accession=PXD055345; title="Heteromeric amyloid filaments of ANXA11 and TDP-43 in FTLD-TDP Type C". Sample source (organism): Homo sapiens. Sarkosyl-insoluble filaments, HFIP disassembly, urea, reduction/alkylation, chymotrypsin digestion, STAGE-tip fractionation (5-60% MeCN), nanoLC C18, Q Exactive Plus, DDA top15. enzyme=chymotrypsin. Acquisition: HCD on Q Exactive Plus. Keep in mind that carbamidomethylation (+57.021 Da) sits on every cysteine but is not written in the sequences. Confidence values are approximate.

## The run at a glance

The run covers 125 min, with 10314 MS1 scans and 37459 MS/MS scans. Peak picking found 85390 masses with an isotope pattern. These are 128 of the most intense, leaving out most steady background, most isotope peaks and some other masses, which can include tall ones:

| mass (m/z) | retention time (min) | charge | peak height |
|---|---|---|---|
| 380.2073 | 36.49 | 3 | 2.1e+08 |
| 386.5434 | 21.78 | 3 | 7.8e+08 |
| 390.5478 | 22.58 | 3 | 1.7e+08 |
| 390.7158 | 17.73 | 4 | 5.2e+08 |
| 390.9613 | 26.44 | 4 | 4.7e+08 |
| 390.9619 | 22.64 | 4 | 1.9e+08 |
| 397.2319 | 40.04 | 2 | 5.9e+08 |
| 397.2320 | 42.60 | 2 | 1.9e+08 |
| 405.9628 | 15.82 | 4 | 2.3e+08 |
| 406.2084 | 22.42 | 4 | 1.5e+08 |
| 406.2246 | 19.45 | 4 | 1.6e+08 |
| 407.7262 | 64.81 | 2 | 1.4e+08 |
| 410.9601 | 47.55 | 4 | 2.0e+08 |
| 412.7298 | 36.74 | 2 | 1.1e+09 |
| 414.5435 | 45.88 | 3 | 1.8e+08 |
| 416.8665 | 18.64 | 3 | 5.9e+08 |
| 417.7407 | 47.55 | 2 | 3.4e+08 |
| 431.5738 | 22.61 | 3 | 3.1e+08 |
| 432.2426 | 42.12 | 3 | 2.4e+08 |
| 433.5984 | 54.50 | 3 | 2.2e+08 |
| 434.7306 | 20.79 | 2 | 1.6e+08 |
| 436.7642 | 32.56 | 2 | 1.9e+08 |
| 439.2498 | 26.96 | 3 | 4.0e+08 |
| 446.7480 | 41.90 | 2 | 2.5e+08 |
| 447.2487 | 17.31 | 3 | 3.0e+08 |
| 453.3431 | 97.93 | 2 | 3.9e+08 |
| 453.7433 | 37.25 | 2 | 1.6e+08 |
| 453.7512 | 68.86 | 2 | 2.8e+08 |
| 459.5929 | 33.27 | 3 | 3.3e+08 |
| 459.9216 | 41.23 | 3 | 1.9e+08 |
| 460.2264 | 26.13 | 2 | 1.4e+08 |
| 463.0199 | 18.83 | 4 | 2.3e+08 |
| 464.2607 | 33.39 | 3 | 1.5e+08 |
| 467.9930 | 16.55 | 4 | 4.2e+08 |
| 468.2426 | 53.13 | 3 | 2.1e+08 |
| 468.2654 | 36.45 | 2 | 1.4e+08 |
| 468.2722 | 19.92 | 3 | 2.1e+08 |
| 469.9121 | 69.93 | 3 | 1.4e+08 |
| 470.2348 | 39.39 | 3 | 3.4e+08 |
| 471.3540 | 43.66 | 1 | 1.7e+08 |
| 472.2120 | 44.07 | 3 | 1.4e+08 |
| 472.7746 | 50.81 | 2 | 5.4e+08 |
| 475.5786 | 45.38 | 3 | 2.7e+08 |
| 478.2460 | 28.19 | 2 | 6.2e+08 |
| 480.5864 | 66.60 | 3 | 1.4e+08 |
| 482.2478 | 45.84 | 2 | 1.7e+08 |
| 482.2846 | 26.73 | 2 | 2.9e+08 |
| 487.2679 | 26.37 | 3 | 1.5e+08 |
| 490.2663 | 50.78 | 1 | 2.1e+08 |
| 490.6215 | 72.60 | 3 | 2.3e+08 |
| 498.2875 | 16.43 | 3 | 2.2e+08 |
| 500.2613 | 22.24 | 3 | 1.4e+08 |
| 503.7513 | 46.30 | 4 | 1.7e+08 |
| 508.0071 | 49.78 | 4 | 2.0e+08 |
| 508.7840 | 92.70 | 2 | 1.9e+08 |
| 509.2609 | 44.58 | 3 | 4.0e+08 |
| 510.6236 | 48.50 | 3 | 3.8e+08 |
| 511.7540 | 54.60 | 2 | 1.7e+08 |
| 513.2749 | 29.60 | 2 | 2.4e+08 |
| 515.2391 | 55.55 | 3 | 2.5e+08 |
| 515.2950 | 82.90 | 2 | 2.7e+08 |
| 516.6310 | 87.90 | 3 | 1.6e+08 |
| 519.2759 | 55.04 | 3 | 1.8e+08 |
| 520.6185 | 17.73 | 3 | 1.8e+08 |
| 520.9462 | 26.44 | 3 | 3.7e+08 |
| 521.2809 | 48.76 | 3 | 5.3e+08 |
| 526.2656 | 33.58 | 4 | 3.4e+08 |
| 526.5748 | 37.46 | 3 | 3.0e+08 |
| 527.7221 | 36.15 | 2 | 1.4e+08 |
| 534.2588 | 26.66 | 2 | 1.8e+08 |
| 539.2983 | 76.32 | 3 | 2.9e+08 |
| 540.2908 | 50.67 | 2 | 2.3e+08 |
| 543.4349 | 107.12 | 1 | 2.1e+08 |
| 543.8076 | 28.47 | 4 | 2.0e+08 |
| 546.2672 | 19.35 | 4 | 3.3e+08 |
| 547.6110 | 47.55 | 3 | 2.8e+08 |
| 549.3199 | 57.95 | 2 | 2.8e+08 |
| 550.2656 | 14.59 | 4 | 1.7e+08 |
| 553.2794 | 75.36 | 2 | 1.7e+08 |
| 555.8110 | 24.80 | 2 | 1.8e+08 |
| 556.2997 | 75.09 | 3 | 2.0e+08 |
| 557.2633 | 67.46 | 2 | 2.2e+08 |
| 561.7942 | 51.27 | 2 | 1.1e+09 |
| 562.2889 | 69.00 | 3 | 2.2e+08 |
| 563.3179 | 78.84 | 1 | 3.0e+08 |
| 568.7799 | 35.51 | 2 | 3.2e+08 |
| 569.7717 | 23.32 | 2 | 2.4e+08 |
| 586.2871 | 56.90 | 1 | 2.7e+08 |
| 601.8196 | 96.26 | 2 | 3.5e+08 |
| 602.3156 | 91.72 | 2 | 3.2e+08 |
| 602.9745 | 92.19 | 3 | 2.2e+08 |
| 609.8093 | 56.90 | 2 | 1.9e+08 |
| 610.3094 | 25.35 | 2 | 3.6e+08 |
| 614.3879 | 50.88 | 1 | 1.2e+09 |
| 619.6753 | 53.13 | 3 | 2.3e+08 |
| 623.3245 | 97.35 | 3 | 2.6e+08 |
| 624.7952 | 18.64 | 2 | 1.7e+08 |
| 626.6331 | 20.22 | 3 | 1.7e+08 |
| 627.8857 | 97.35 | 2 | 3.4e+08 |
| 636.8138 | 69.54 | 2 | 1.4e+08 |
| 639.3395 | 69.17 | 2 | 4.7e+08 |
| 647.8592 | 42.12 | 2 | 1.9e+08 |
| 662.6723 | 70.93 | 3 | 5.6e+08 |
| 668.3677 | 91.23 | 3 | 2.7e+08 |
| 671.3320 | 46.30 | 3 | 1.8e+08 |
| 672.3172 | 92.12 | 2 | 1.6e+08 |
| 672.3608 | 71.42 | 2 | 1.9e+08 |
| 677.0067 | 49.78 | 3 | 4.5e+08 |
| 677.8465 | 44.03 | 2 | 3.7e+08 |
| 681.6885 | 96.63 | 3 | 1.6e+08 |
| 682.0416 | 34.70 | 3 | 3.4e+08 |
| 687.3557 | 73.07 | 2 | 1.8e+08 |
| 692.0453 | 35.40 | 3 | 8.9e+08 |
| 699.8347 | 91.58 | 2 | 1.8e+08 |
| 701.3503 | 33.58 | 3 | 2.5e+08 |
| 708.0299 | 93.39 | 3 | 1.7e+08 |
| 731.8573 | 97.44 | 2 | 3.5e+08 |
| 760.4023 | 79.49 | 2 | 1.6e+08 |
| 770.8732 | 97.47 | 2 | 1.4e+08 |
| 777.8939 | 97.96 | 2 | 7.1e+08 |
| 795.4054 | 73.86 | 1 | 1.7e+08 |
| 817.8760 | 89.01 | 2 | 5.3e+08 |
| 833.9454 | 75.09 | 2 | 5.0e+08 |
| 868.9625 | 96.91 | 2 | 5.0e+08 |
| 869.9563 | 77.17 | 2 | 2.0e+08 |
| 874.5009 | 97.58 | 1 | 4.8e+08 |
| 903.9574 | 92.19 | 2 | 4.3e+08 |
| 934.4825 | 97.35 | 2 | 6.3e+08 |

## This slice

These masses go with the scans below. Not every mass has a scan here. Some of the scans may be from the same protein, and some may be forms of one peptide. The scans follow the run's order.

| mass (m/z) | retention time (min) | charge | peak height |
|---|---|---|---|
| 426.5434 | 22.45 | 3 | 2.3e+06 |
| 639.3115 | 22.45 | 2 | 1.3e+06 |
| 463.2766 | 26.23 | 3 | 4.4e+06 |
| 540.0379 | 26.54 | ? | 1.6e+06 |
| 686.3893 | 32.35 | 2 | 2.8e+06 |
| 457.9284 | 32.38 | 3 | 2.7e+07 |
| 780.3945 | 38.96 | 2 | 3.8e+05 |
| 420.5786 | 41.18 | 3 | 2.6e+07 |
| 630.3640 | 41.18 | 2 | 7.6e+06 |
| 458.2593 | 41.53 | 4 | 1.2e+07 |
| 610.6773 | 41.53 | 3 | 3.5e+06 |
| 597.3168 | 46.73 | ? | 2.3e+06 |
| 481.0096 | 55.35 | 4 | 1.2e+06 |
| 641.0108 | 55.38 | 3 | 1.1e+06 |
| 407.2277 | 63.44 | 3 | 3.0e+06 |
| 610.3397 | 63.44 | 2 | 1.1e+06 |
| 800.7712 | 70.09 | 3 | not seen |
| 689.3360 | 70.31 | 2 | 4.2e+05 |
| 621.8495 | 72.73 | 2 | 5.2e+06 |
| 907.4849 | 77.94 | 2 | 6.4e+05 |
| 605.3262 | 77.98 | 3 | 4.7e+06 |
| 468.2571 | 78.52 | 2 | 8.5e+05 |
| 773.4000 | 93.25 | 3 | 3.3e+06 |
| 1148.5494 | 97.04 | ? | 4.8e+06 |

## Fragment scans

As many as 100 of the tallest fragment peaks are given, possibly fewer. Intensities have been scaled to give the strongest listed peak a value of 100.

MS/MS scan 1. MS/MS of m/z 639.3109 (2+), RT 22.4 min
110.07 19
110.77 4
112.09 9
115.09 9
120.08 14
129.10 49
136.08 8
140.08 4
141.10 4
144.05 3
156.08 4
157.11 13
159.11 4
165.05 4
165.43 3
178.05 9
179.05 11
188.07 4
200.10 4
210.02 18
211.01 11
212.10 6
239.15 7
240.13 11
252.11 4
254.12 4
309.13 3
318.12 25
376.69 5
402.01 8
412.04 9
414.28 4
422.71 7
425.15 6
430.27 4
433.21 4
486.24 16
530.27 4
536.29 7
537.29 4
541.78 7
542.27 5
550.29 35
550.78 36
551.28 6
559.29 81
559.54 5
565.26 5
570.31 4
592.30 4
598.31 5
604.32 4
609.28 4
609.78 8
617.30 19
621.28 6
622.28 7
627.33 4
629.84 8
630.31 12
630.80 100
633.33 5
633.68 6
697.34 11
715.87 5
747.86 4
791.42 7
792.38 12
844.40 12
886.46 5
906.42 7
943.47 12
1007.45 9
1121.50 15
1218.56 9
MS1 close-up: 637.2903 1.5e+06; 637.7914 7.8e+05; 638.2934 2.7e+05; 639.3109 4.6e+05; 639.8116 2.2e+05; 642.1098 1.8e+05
Rank 1: RNTNPNFVRC (99%)
From: Myosin-9 (MYH9, P35579) (or a close relative)
Peak assignments: 112.09 = imm. R-NH3, 120.08 = imm. F, 179.05 = y1, 254.12 = b2-NH3, 318.12 = y2-NH3, 422.71 = b7²⁺, 486.24 = b4, 541.78 = b9-NH3²⁺, 550.29 = b9²⁺, 550.78 = b9²⁺ isotope, 630.31 = p-H2O²⁺, 630.80 = p-NH3²⁺, 697.34 = b6, 792.38 = y6, 844.40 = b7, 906.42 = y7, 943.47 = b8, 1007.45 = y8, 1121.50 = y9

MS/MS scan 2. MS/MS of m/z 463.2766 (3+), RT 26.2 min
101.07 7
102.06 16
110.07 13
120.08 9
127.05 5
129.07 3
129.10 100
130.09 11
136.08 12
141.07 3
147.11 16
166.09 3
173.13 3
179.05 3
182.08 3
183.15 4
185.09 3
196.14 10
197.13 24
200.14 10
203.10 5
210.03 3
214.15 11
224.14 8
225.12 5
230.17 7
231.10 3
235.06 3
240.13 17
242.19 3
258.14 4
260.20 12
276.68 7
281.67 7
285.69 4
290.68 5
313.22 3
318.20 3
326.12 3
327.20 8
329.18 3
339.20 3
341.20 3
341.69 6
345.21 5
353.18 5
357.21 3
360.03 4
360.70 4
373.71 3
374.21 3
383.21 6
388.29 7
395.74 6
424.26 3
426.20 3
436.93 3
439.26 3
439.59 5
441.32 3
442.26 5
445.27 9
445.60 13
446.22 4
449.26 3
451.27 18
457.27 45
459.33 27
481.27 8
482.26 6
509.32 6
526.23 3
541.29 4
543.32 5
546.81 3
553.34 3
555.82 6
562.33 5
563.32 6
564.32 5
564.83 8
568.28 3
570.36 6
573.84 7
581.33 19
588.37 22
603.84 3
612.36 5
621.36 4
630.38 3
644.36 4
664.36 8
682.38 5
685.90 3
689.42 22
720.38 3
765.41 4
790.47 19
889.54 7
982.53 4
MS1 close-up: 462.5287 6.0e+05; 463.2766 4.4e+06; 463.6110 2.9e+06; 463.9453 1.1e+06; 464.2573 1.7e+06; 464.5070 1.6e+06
Rank 1: QLEKVTTEAKLK (99%)
From: Myosin-9 (MYH9, P35579)
Peak assignments: 101.07 = a1, 102.06 = imm. E, 129.10 = y1-H2O, 130.09 = y1-NH3, 147.11 = y1, 185.09 = TT-H2O internal, 200.14 = AK internal, 203.10 = TT internal, 214.15 = a2, 224.14 = b2-H2O, 225.12 = b2-NH3, 230.17 = y4²⁺, 231.10 = TE internal, 240.13 = EK-H2O internal, 242.19 = y2-H2O, 258.14 = EK internal, 260.20 = y2, 285.69 = y5-H2O²⁺, 290.68 = b5-H2O²⁺, 313.22 = AKL internal, 329.18 = EAK internal, 339.20 = EKV-H2O internal, 341.20 = b6-H2O²⁺, 341.69 = b6-NH3²⁺, 345.21 = y6²⁺, 353.18 = b3-H2O, 357.21 = EKV internal, 388.29 = y3, 395.74 = y7²⁺, 441.32 = y4-H2O, 442.26 = EAKL internal, 445.27 = y8²⁺, 457.27 = p-H2O³⁺, 459.33 = y4, 481.27 = b4-H2O, 482.26 = b4-NH3, 509.32 = y9²⁺, 555.82 = b10-H2O²⁺, 564.83 = y10-H2O²⁺, 570.36 = y5-H2O, 573.84 = y10²⁺, 581.33 = b5-NH3, 588.37 = y5, 612.36 = b11-H2O²⁺, 621.36 = b11²⁺, 630.38 = y11²⁺, 682.38 = b6-NH3, 689.42 = y6, 790.47 = y7

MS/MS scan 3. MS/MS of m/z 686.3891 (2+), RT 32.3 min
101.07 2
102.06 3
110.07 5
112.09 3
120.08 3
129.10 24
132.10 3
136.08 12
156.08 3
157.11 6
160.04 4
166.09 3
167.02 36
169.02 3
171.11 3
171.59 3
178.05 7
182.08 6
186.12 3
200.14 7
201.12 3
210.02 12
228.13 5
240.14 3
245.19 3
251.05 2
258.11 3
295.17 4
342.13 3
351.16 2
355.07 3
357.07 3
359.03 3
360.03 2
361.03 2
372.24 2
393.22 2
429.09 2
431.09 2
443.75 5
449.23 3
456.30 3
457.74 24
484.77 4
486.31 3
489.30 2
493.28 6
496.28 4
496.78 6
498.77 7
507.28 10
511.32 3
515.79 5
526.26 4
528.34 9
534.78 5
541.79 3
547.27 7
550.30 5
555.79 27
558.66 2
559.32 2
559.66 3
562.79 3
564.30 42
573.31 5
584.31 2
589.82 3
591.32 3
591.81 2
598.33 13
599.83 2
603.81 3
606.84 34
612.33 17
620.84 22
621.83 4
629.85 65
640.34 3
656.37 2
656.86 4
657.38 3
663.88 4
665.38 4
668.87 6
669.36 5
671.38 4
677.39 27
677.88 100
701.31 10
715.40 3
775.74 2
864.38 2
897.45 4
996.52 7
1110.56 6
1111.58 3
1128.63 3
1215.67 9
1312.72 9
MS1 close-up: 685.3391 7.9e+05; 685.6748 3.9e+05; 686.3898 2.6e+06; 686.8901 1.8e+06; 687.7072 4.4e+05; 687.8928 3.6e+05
Rank 1: RSKREQEVNIL (99%)
From: Myosin-9 (MYH9, P35579)
Peak assignments: 101.07 = imm. Q, 102.06 = imm. E, 112.09 = imm. R-NH3, 132.10 = y1, 200.14 = NI-CO internal, 228.13 = NI internal, 245.19 = y2, 258.11 = EQ internal, 372.24 = b3, 393.22 = b6²⁺, 449.23 = b7-NH3²⁺, 457.74 = b7²⁺, 498.77 = b8-NH3²⁺, 507.28 = b8²⁺, 528.34 = b4, 555.79 = b9-NH3²⁺, 564.30 = b9²⁺, 599.83 = y10-NH3²⁺, 612.33 = b10-NH3²⁺, 620.84 = b10²⁺, 640.34 = b5-NH3, 657.38 = b5, 677.39 = p-H2O²⁺, 677.88 = p-NH3²⁺, 715.40 = y6, 897.45 = b7-NH3, 996.52 = b8-NH3, 1110.56 = b9-NH3, 1128.63 = y9, 1215.67 = y10

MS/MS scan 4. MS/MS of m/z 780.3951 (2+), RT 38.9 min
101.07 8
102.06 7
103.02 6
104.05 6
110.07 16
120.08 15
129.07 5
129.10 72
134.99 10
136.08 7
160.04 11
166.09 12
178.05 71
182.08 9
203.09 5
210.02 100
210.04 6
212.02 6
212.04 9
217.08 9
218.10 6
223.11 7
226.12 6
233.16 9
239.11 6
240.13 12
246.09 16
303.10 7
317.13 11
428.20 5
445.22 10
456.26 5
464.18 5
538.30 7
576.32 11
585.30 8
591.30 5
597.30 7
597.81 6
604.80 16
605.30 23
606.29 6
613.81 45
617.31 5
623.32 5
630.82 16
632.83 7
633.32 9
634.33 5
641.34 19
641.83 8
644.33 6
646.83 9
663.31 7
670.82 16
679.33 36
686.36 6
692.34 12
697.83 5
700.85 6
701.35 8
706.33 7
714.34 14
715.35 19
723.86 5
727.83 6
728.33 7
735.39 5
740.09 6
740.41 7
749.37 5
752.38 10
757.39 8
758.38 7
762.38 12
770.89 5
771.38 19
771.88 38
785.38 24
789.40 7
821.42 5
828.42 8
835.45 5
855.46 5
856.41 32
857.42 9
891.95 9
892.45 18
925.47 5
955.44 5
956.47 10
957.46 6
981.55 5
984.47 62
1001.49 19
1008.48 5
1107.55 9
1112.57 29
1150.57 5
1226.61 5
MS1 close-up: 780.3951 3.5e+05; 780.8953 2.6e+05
Rank 1: ARVEEEAAQKNMAL (99%)
From: Myosin-9 (MYH9, P35579)
Peak assignments: 101.07 = imm. Q, 102.06 = imm. E, 104.05 = imm. M, 317.13 = NMA internal, 445.22 = KNMA internal, 456.26 = b4, 576.32 = y5, 585.30 = b5, 604.80 = b11-H2O²⁺, 605.30 = b11-NH3²⁺, 613.81 = b11²⁺, 670.82 = b12-NH3²⁺, 679.33 = b12²⁺, 706.33 = b13-NH3²⁺, 714.34 = b6, 758.38 = y7-NH3, 771.88 = p-NH3²⁺, 785.38 = b7, 856.41 = b8, 956.47 = a9, 984.47 = b9, 1112.57 = b10, 1226.61 = b11

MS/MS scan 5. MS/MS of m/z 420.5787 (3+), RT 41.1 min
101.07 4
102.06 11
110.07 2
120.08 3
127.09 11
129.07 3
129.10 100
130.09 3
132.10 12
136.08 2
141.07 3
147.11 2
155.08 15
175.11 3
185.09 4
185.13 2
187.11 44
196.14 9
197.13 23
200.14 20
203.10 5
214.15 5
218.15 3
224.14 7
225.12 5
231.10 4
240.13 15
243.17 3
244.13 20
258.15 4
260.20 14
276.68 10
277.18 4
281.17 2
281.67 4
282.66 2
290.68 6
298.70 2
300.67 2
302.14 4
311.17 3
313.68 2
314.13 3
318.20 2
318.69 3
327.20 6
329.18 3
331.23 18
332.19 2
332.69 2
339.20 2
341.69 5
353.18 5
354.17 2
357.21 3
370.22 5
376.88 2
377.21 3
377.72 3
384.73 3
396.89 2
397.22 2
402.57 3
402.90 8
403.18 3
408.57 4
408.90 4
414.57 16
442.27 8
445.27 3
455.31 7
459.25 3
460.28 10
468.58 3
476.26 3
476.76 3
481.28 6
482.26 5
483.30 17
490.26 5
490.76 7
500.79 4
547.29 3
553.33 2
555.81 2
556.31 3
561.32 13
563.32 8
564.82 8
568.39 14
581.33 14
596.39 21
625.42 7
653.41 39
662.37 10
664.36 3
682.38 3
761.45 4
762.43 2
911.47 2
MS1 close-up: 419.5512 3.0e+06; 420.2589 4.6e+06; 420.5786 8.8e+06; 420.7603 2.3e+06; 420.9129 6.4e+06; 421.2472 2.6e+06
Relative to scan 2, the neutral mass is about 128.09 Da lighter. Shifted by that mass: scan 2's y2 to 132.10 (y1 here), y3 to 260.20 (y2 here), y4 to 331.23 (y3 here), y5 to 460.28 (y4 here), y6 to 561.32 (y5 here).
Rank 1: QLEKVTTEAKL (99%)
From: Myosin-9 (MYH9, P35579)
Peak assignments: 101.07 = a1, 102.06 = imm. E, 132.10 = y1, 214.15 = a2, 224.14 = b2-H2O, 225.12 = b2-NH3, 243.17 = y2-NH3, 260.20 = y2, 281.17 = y5²⁺, 290.68 = b5-H2O²⁺, 302.14 = TEA internal, 311.17 = EAK-H2O internal, 329.18 = EAK internal, 331.23 = y3, 341.69 = b6-NH3²⁺, 353.18 = b3-H2O, 354.17 = b3-NH3, 403.18 = TTEA internal, 414.57 = p-H2O³⁺, 442.27 = y4-H2O, 445.27 = y8²⁺, 460.28 = y4, 481.28 = b4-H2O, 482.26 = b4-NH3, 500.79 = y9-H2O²⁺, 555.81 = b10-H2O²⁺, 556.31 = b10-NH3²⁺, 561.32 = y5, 564.82 = b10²⁺, 581.33 = b5-NH3, 662.37 = y6, 682.38 = b6-NH3, 761.45 = y7, 911.47 = b8-H2O
Likely co-fragmented peptide: RNVIIGPA, 2+, precursor 420.26. Ions: 187.11 = y2, 244.13 = y3, 357.21 = y4, 483.30 = b4, 596.39 = b5, 653.41 = b6

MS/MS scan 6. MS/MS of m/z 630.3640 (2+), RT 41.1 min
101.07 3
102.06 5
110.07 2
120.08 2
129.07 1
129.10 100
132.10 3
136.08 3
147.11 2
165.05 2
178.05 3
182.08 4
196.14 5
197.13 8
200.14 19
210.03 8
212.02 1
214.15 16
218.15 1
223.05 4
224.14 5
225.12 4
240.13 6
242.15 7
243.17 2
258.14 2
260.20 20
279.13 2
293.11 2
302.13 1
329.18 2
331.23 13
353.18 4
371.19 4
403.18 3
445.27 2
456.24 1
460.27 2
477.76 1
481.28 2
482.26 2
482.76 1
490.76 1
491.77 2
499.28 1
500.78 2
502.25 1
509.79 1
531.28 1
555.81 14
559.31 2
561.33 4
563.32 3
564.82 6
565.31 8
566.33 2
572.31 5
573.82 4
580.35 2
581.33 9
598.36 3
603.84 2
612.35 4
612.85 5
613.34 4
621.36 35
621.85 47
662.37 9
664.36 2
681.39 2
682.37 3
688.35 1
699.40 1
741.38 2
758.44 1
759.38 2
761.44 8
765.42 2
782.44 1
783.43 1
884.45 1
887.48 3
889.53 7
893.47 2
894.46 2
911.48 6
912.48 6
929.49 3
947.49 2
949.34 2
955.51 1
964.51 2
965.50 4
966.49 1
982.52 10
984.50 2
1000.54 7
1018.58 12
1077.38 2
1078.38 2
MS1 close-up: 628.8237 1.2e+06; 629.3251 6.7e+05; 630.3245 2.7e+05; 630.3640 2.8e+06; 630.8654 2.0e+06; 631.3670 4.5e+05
Same neutral mass as scan 5, in a different charge state and at about the same time. Shared peaks include that scan's y1, y2, y3, y4, y5, y6, y7 and y8²⁺.
Rank 1: QLEKVTTEAKL (99%)
From: Myosin-9 (MYH9, P35579)
Peak assignments: 101.07 = a1, 102.06 = imm. E, 132.10 = y1, 200.14 = AK internal, 214.15 = a2, 224.14 = b2-H2O, 225.12 = b2-NH3, 240.13 = EK-H2O internal, 242.15 = b2, 243.17 = y2-NH3, 258.14 = EK internal, 260.20 = y2, 302.13 = TEA internal, 329.18 = EAK internal, 331.23 = y3, 353.18 = b3-H2O, 371.19 = b3, 403.18 = TTEA internal, 445.27 = y8²⁺, 456.24 = b8-H2O²⁺, 460.27 = y4, 481.28 = b4-H2O, 482.26 = b4-NH3, 491.77 = b9-H2O²⁺, 499.28 = b4, 500.78 = y9-H2O²⁺, 509.79 = y9²⁺, 555.81 = b10-H2O²⁺, 561.33 = y5, 564.82 = b10²⁺, 566.33 = y10²⁺, 580.35 = b5-H2O, 581.33 = b5-NH3, 598.36 = b5, 621.36 = p-H2O²⁺, 621.85 = p-NH3²⁺, 662.37 = y6, 681.39 = b6-H2O, 682.37 = b6-NH3, 699.40 = b6, 761.44 = y7, 782.44 = b7-H2O, 783.43 = b7-NH3, 889.53 = y8, 911.48 = b8-H2O, 929.49 = b8, 982.52 = b9-H2O, 1018.58 = y9

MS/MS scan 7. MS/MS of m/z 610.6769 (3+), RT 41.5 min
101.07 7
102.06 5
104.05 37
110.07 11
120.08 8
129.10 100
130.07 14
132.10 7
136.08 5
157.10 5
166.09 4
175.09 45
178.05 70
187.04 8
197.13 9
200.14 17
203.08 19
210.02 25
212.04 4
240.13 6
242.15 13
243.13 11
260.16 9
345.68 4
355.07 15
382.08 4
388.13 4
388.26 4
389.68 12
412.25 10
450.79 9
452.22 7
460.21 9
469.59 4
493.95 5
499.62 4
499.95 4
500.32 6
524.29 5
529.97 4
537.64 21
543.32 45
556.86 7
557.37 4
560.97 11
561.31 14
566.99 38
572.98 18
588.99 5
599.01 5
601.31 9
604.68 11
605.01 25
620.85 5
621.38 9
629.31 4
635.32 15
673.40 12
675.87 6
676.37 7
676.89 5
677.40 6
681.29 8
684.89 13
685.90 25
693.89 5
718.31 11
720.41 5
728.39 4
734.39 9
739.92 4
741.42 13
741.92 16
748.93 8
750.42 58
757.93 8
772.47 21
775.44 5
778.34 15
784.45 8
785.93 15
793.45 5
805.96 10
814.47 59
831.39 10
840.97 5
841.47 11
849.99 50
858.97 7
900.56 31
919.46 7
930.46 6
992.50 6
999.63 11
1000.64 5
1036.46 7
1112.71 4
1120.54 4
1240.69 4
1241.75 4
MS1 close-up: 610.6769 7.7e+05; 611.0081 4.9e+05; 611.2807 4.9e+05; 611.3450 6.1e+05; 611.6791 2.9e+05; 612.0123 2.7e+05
Rank 1: MAKEEELVKVREKQL (99%)
From: Myosin-9 (MYH9, P35579)
Peak assignments: 101.07 = imm. Q, 102.06 = imm. E, 104.05 = imm. M, 132.10 = y1, 175.09 = a2, 200.14 = AK internal, 203.08 = b2, 242.15 = y2-H2O, 243.13 = y2-NH3, 260.16 = y2, 388.13 = EEE internal, 388.26 = y3, 450.79 = y7²⁺, 543.32 = y13³⁺, 556.86 = y9²⁺, 604.68 = p-H2O³⁺, 605.01 = p-NH3³⁺, 621.38 = y10²⁺, 673.40 = y5, 676.89 = y11-H2O²⁺, 677.40 = y11-H2O²⁺ isotope, 685.90 = y11²⁺, 718.31 = b6, 741.42 = y12-H2O²⁺, 741.92 = y12-NH3²⁺, 750.42 = y12²⁺, 772.47 = y6, 785.93 = b13²⁺, 805.96 = y13-NH3²⁺, 814.47 = y13²⁺, 831.39 = b7, 841.47 = y14-NH3²⁺, 849.99 = y14²⁺, 900.56 = y7, 930.46 = b8, 999.63 = y8, 1112.71 = y9, 1241.75 = y10

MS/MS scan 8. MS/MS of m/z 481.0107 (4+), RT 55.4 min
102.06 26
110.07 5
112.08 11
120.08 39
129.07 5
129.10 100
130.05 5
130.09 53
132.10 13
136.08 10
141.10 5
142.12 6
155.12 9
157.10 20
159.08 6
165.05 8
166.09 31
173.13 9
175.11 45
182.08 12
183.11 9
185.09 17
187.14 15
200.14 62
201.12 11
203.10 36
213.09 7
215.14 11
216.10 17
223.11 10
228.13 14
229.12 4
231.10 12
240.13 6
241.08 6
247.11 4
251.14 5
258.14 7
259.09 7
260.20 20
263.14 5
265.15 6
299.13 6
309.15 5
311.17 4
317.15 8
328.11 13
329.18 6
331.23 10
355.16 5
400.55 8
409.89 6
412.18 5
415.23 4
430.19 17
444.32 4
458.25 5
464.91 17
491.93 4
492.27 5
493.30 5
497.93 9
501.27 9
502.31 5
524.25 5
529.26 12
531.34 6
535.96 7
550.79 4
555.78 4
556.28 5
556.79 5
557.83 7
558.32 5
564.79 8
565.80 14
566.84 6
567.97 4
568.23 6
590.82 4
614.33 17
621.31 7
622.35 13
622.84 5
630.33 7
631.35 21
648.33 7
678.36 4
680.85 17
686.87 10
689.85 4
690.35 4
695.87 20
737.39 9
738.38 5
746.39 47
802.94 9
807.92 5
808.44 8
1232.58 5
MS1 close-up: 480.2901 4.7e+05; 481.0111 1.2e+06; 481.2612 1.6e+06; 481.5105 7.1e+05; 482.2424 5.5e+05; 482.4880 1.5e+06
Rank 1: TTNLTEEEEKSKSLAKL (90%)
From: Myosin-9 (MYH9, P35579)
Peak assignments: 102.06 = imm. E, 132.10 = y1, 175.11 = a2, 185.09 = b2-H2O, 203.10 = b2, 260.20 = y2, 299.13 = b3-H2O, 311.17 = TNL-H2O internal, 317.15 = b3, 329.18 = TNL internal, 331.23 = y3, 444.32 = y4, 493.30 = y9-H2O²⁺, 497.93 = y13³⁺, 502.31 = y9²⁺, 531.34 = y5, 557.83 = y10-H2O²⁺, 558.32 = y10-NH3²⁺, 566.84 = y10²⁺, 622.35 = y11-H2O²⁺, 622.84 = y11-NH3²⁺, 631.35 = y11²⁺, 686.87 = y12-H2O²⁺, 695.87 = y12²⁺, 737.39 = y13-H2O²⁺, 746.39 = y13²⁺, 802.94 = y14²⁺

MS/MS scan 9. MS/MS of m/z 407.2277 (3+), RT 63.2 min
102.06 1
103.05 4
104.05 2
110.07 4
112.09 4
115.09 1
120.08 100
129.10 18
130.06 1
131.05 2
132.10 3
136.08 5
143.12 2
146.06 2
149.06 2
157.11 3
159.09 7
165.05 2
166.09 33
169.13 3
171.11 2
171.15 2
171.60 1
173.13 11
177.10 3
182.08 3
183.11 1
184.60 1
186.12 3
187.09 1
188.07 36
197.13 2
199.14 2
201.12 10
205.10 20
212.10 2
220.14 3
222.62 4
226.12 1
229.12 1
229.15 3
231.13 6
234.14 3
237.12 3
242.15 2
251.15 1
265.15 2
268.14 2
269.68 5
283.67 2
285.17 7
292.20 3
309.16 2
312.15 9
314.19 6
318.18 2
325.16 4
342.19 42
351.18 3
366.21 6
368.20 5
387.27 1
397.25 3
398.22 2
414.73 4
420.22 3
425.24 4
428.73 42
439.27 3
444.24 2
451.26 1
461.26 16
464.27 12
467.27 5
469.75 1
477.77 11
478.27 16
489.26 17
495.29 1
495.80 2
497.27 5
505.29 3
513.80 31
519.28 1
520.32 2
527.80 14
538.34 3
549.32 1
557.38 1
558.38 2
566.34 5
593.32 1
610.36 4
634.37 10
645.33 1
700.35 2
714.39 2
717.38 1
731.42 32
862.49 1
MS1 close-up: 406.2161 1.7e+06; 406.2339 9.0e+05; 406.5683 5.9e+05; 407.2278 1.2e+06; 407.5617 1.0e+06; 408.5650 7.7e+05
Rank 1: RQGFPNRVVF (99%)
From: Myosin-9 (MYH9, P35579)
Peak assignments: 112.09 = imm. R-NH3, 120.08 = imm. F, 166.09 = y1, 171.15 = VV-CO internal, 171.60 = b3²⁺, 177.10 = GF-CO internal, 199.14 = VV internal, 205.10 = GF internal, 212.10 = PN internal, 265.15 = y2, 268.14 = b2-NH3, 285.17 = b2, 314.19 = a3, 325.16 = b3-NH3, 342.19 = b3, 366.21 = y6²⁺, 368.20 = PNR internal, 420.22 = b7-NH3²⁺, 428.73 = b7²⁺, 461.26 = a4, 467.27 = PNRV internal, 469.75 = b8-NH3²⁺, 478.27 = b8²⁺, 489.26 = b4, 519.28 = b9-NH3²⁺, 520.32 = y4, 527.80 = b9²⁺, 566.34 = PNRVV internal, 634.37 = y5, 700.35 = b6, 714.39 = y6-NH3, 731.42 = y6

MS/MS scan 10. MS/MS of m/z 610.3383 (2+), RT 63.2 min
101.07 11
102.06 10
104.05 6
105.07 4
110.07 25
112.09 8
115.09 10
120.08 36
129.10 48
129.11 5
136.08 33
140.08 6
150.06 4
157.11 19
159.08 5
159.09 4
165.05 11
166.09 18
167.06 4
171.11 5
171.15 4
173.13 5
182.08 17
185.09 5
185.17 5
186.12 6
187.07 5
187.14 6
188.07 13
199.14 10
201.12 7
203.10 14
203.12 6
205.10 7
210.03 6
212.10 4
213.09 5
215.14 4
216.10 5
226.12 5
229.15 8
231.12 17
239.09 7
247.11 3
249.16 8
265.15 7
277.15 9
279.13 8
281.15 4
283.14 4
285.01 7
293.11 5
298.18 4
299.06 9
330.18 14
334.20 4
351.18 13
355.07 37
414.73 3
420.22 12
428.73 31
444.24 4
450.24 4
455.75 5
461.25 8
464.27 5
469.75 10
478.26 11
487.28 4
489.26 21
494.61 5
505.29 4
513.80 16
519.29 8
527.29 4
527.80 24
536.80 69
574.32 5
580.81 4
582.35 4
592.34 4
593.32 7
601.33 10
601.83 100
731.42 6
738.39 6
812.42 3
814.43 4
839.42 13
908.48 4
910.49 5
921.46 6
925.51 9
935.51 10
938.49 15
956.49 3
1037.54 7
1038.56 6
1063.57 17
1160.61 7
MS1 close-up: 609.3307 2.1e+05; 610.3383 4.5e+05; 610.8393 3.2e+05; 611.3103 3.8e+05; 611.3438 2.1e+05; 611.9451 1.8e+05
Same neutral mass as scan 9, at another charge and at about the same time. Recurring here: scan 9's b4, b7²⁺, b8²⁺, b9²⁺, y1, y2 and y6.
Rank 1: RQGFPNRVVF (99%)
From: Myosin-9 (MYH9, P35579)
Peak assignments: 101.07 = imm. Q, 112.09 = imm. R-NH3, 120.08 = imm. F, 129.11 = a1, 166.09 = y1, 265.15 = y2, 420.22 = b7-NH3²⁺, 428.73 = b7²⁺, 469.75 = b8-NH3²⁺, 478.26 = b8²⁺, 489.26 = b4, 519.29 = b9-NH3²⁺, 527.80 = b9²⁺, 601.33 = p-H2O²⁺, 601.83 = p-NH3²⁺, 731.42 = y6, 839.42 = b7-NH3, 935.51 = y8, 938.49 = b8-NH3, 1063.57 = y9

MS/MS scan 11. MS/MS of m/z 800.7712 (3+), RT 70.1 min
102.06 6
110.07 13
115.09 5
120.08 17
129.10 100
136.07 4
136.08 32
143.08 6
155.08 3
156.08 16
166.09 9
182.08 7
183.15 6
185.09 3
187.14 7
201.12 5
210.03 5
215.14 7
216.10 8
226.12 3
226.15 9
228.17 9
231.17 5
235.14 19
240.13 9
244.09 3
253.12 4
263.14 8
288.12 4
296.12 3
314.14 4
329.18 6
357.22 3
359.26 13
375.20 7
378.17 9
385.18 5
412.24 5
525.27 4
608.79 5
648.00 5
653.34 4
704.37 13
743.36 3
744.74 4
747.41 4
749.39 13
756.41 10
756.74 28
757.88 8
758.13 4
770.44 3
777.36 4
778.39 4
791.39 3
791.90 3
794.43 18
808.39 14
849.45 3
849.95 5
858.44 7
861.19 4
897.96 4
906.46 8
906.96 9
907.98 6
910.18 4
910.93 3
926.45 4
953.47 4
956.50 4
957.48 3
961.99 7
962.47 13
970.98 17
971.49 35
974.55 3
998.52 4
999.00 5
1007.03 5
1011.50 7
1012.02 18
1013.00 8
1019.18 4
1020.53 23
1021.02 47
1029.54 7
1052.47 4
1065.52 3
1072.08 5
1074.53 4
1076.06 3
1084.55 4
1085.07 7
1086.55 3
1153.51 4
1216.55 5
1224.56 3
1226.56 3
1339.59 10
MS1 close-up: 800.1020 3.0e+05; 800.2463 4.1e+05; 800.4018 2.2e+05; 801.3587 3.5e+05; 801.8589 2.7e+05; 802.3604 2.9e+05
Rank 1: EKAKQTLEN(deam)ERGELANEVKVL picked at isotope +1 (35%); else EKAKQTLENERGELANEVKVL picked at isotope +2 (20%); else EKAKQTLENERGELAN(deam)EVKVL picked at isotope +1 (5%)
Either deamidation, or the instrument picked a heavier isotope.
From: Myosin-9 (MYH9, P35579), if the peptide is right
Peak assignments (first sequence): 102.06 = a1, 231.17 = y2, 240.13 = b2-H2O, 329.18 = b3, 357.22 = EVK internal, 359.26 = y3, 757.88 = b13²⁺, 791.90 = y14-H2O²⁺, 794.43 = p-H2O³⁺, 849.95 = b15²⁺, 897.96 = b16-H2O²⁺, 906.96 = b16²⁺, 907.98 = y16²⁺, 962.47 = b17-H2O²⁺, 971.49 = b17²⁺, 1012.02 = b18-H2O²⁺, 1021.02 = b18²⁺, 1076.06 = b19-H2O²⁺, 1085.07 = b19²⁺

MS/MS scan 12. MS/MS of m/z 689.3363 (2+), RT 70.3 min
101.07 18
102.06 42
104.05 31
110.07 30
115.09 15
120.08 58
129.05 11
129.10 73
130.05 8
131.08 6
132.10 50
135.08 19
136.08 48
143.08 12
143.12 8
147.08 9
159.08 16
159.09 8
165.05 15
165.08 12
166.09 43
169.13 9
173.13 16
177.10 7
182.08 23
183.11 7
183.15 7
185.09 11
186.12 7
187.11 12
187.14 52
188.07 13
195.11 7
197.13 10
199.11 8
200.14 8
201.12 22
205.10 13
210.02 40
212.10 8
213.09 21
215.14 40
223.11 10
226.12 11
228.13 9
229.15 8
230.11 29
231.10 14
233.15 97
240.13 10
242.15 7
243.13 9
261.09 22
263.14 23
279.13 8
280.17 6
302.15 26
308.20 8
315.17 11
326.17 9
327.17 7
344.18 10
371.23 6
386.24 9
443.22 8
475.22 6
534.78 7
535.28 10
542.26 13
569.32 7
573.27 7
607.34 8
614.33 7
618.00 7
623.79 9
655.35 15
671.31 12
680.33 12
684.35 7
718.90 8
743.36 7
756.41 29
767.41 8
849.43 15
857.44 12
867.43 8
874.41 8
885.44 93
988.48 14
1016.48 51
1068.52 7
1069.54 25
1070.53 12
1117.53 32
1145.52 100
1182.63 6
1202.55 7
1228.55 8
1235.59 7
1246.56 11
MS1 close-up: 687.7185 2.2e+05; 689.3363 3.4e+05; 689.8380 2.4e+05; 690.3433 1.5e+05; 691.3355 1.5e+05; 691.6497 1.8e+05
Rank 1: AAENRLTEMETL (99%)
From: Myosin-9 (MYH9, P35579)
Peak assignments: 102.06 = imm. E, 104.05 = imm. M, 115.09 = a2, 132.10 = y1, 143.08 = b2, 215.14 = y2-H2O, 233.15 = y2, 344.18 = y3-H2O, 443.22 = b8²⁺, 475.22 = y4-H2O, 542.26 = b5, 573.27 = b10²⁺, 623.79 = b11²⁺, 655.35 = b6, 680.33 = p-H2O²⁺, 756.41 = b7, 857.44 = a8, 867.43 = b8-H2O, 885.44 = b8, 988.48 = a9, 1016.48 = b9, 1117.53 = a10, 1145.52 = b10, 1228.55 = b11-H2O, 1235.59 = y10, 1246.56 = b11

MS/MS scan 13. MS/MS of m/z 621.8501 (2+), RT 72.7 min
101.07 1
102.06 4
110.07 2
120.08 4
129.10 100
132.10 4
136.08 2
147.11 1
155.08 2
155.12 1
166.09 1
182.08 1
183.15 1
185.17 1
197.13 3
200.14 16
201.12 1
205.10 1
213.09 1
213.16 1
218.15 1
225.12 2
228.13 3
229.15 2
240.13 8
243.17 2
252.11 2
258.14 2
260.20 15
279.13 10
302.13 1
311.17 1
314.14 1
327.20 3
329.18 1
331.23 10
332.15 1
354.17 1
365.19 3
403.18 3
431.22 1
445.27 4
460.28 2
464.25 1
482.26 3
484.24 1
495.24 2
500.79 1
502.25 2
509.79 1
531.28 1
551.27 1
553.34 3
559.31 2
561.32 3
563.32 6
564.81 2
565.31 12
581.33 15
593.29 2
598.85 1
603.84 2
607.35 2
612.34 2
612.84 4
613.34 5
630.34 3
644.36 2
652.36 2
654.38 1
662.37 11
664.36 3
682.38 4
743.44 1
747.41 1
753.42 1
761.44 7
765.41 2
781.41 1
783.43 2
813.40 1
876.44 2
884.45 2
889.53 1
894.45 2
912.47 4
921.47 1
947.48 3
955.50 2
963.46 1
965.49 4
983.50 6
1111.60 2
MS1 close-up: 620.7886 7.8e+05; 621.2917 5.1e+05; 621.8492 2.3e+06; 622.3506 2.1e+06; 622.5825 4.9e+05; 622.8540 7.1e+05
Relative to scan 6, this peptide measures about 17.03 Da lighter. The peaks in common include that scan's y3, y4, y5, y6, y7, y8, y8²⁺ and y9²⁺. Moved by the same mass: that scan's b2 to 225.12, b3 to 354.17, b4 to 482.26, b5 to 581.33, b6 to 682.38.
Rank 1: (pyro)-QLEKVTTEAKL (99%)
From: Myosin-9 (MYH9, P35579)
Peak assignments: 101.07 = imm. Q, 102.06 = imm. E, 132.10 = y1, 197.13 = a2, 225.12 = b2, 243.17 = y2-NH3, 260.20 = y2, 302.13 = TEA internal, 311.17 = EAK-H2O internal, 314.14 = TTE-H2O internal, 329.18 = EAK internal, 331.23 = y3, 332.15 = TTE internal, 354.17 = b3, 403.18 = TTEA internal, 431.22 = VTTE internal, 445.27 = y8²⁺, 460.28 = y4, 464.25 = b4-H2O, 482.26 = b4, 500.79 = y9-H2O²⁺, 509.79 = y9²⁺, 561.32 = y5, 563.32 = b5-H2O, 581.33 = b5, 612.84 = p-H2O²⁺, 613.34 = p-NH3²⁺, 644.36 = y6-H2O, 654.38 = a6, 662.37 = y6, 664.36 = b6-H2O, 682.38 = b6, 743.44 = y7-H2O, 761.44 = y7, 765.41 = b7-H2O, 783.43 = b7, 889.53 = y8, 894.45 = b8-H2O, 912.47 = b8, 955.50 = a9, 965.49 = b9-H2O, 983.50 = b9, 1111.60 = b10

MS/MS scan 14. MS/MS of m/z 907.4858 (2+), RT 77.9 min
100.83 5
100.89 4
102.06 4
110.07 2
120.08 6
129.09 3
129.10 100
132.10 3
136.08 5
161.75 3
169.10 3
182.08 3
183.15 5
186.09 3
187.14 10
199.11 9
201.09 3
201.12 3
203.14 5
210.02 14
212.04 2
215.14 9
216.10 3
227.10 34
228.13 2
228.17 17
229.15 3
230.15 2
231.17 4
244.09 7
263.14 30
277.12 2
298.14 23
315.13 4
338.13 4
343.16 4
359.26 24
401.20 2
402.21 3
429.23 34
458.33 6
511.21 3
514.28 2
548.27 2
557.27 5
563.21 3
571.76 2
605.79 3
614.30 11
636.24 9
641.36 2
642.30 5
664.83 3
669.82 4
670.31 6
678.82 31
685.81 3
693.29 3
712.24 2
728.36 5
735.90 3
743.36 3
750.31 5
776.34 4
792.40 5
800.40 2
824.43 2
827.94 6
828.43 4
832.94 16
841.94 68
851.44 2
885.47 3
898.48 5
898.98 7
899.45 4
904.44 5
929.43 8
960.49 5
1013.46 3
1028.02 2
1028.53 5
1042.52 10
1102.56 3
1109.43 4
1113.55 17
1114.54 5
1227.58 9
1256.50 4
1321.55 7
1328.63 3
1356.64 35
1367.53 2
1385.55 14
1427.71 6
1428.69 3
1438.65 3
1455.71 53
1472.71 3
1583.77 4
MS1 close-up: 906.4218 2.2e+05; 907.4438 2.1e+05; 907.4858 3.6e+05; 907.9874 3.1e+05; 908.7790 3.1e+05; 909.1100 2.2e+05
Rank 1: TLENERGELANEVKVL (99%)
From: Myosin-9 (MYH9, P35579)
Peak assignments: 102.06 = imm. E, 132.10 = y1, 186.09 = AN internal, 187.14 = a2, 215.14 = b2, 216.10 = EN-CO internal, 228.17 = VK internal, 231.17 = y2, 244.09 = EN internal, 315.13 = ANE internal, 343.16 = NEV internal, 359.26 = y3, 458.33 = y4, 548.27 = b10-H2O²⁺, 557.27 = b10²⁺, 605.79 = b11-NH3²⁺, 614.30 = b11²⁺, 669.82 = b12-H2O²⁺, 670.31 = b12-NH3²⁺, 678.82 = b12²⁺, 728.36 = b13²⁺, 735.90 = y13²⁺, 792.40 = b14²⁺, 832.94 = b15-H2O²⁺, 841.94 = b15²⁺, 898.48 = p-H2O²⁺, 898.98 = p-NH3²⁺, 929.43 = b8, 1042.52 = b9, 1113.55 = b10, 1227.58 = b11, 1356.64 = b12, 1427.71 = a13, 1455.71 = b13

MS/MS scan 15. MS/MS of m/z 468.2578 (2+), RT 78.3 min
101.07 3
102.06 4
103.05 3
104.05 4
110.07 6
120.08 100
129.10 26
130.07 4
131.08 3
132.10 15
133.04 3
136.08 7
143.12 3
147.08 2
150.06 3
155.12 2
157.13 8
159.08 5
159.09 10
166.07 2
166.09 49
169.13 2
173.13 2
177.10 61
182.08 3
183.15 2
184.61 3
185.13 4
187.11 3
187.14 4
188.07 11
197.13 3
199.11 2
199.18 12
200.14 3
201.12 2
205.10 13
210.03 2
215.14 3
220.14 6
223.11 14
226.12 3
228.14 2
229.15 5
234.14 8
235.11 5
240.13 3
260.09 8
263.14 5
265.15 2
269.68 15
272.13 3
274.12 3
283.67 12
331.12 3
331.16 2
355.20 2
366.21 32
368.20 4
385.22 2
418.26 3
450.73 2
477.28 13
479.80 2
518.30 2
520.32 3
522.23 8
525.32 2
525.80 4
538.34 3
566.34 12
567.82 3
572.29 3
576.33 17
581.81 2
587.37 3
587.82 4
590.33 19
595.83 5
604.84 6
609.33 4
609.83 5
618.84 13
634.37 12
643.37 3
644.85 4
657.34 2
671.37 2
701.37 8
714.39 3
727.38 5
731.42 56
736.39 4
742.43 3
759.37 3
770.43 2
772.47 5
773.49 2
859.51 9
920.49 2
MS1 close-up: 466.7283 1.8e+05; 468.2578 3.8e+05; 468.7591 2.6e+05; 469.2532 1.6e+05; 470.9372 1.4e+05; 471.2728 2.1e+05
Relative to scan 9, the neutral mass is about 284.16 Da lighter. The peaks in common include that scan's y1, y2, y4, y5, y6 and y6²⁺. Shifted by that mass: scan 9's b4 to 205.10 (b2 here).
Rank 1: GFPNRVVF (99%)
From: Myosin-9 (MYH9, P35579)
Peak assignments: 120.08 = imm. F, 166.09 = y1, 177.10 = a2, 205.10 = b2, 265.15 = y2, 366.21 = y6²⁺, 368.20 = PNR internal, 520.32 = y4, 566.34 = PNRVV internal, 572.29 = b5, 634.37 = y5, 643.37 = a6, 671.37 = b6, 714.39 = y6-NH3, 731.42 = y6, 742.43 = a7, 770.43 = b7

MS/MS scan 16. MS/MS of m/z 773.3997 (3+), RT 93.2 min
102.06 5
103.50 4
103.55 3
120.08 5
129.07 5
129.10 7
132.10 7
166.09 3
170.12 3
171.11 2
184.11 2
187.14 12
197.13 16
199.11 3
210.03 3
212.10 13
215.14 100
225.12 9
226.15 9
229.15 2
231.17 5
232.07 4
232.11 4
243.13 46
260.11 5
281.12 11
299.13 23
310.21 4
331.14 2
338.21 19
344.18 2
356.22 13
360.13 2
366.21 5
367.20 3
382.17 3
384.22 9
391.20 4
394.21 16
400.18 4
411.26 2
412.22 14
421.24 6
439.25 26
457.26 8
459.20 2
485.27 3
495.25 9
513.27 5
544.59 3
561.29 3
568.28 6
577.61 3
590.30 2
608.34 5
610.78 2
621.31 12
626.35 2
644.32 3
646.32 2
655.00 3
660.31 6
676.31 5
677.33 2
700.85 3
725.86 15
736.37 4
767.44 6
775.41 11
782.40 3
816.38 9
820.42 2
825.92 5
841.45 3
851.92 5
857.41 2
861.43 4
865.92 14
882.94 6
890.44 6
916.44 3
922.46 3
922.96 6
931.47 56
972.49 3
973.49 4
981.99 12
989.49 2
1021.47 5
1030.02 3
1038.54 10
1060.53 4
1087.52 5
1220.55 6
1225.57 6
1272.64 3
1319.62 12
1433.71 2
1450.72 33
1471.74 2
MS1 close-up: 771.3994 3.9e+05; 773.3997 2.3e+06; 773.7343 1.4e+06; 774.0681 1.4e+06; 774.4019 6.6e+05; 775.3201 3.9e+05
Rank 1: EILTPNSIPKGFMDGKQACVL (99%)
From: Myosin-9 (MYH9, P35579)
Peak assignments: 102.06 = a1, 120.08 = imm. F, 132.10 = y1, 171.11 = TP-CO internal, 184.11 = PN-CO internal, 199.11 = TP internal, 212.10 = PN internal, 215.14 = a2, 225.12 = b2-H2O, 226.15 = PK internal, 231.17 = y2, 232.07 = AC internal, 232.11 = CV-CO internal, 243.13 = b2, 260.11 = CV internal, 281.12 = PNS-H2O internal, 299.13 = PNS internal, 331.14 = ACV internal, 338.21 = b3-H2O, 356.22 = b3, 360.13 = QAC internal, 391.20 = y3, 400.18 = TPNS internal, 412.22 = PNSI internal, 439.25 = b4-H2O, 457.26 = b4, 459.20 = QACV internal, 561.29 = PKGFM internal, 590.30 = y5, 655.00 = y18³⁺, 676.31 = PKGFMD internal, 725.86 = y13²⁺, 775.41 = y7, 782.40 = y14²⁺, 825.92 = y15²⁺, 882.94 = y16²⁺, 890.44 = y8, 922.46 = y17-H2O²⁺, 922.96 = y17-NH3²⁺, 931.47 = y17²⁺, 973.49 = y18-NH3²⁺, 981.99 = y18²⁺, 1021.47 = y9, 1030.02 = y19-NH3²⁺, 1038.54 = y19²⁺, 1225.57 = y11, 1450.72 = y13

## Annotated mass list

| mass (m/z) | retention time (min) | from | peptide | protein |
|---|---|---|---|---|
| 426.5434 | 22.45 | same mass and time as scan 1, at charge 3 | RNTNPNFVRC | MYH9 (or a close relative) |
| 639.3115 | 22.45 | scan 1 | RNTNPNFVRC | MYH9 (or a close relative) |
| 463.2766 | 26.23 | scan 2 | QLEKVTTEAKLK | MYH9 |
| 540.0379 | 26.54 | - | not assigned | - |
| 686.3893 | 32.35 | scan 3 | RSKREQEVNIL | MYH9 |
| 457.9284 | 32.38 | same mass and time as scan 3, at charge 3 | RSKREQEVNIL | MYH9 |
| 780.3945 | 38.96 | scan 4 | ARVEEEAAQKNMAL | MYH9 |
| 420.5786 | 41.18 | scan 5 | QLEKVTTEAKL | MYH9 |
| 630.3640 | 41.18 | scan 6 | QLEKVTTEAKL | MYH9 |
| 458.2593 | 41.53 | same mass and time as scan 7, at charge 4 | MAKEEELVKVREKQL | MYH9 |
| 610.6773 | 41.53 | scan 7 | MAKEEELVKVREKQL | MYH9 |
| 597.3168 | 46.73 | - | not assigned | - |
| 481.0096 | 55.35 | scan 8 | TTNLTEEEEKSKSLAKL | MYH9 |
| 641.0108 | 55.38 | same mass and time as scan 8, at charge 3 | TTNLTEEEEKSKSLAKL | MYH9 |
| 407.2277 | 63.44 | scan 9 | RQGFPNRVVF | MYH9 |
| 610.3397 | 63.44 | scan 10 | RQGFPNRVVF | MYH9 |
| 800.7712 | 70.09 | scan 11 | EKAKQTLEN(deam)ERGELANEVKVL picked at isotope +1 (only a guess) | MYH9, if the peptide is right |
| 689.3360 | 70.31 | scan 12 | AAENRLTEMETL | MYH9 |
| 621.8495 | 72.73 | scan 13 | (pyro)-QLEKVTTEAKL | MYH9 |
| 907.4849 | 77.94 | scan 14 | TLENERGELANEVKVL | MYH9 |
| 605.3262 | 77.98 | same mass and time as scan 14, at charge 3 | TLENERGELANEVKVL | MYH9 |
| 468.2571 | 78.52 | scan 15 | GFPNRVVF | MYH9 |
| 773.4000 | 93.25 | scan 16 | EILTPNSIPKGFMDGKQACVL | MYH9 |
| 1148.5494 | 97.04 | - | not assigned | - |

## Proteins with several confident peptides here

- Scans 1, 2, 3, 4, 5, 6, 7, 8, 9, 10, 12, 13, 14, 15 and 16: 12 peptides of Myosin-9 (MYH9, P35579). These scans cover residues 662-671, 705-714, 722-742, 848-874, 963-974, 1005-1021, 1090-1103, 1162-1172 and 1221-1236 of its 1960 residues. 1 of the peptides could also come from a close relative. Scan 11 may belong here too.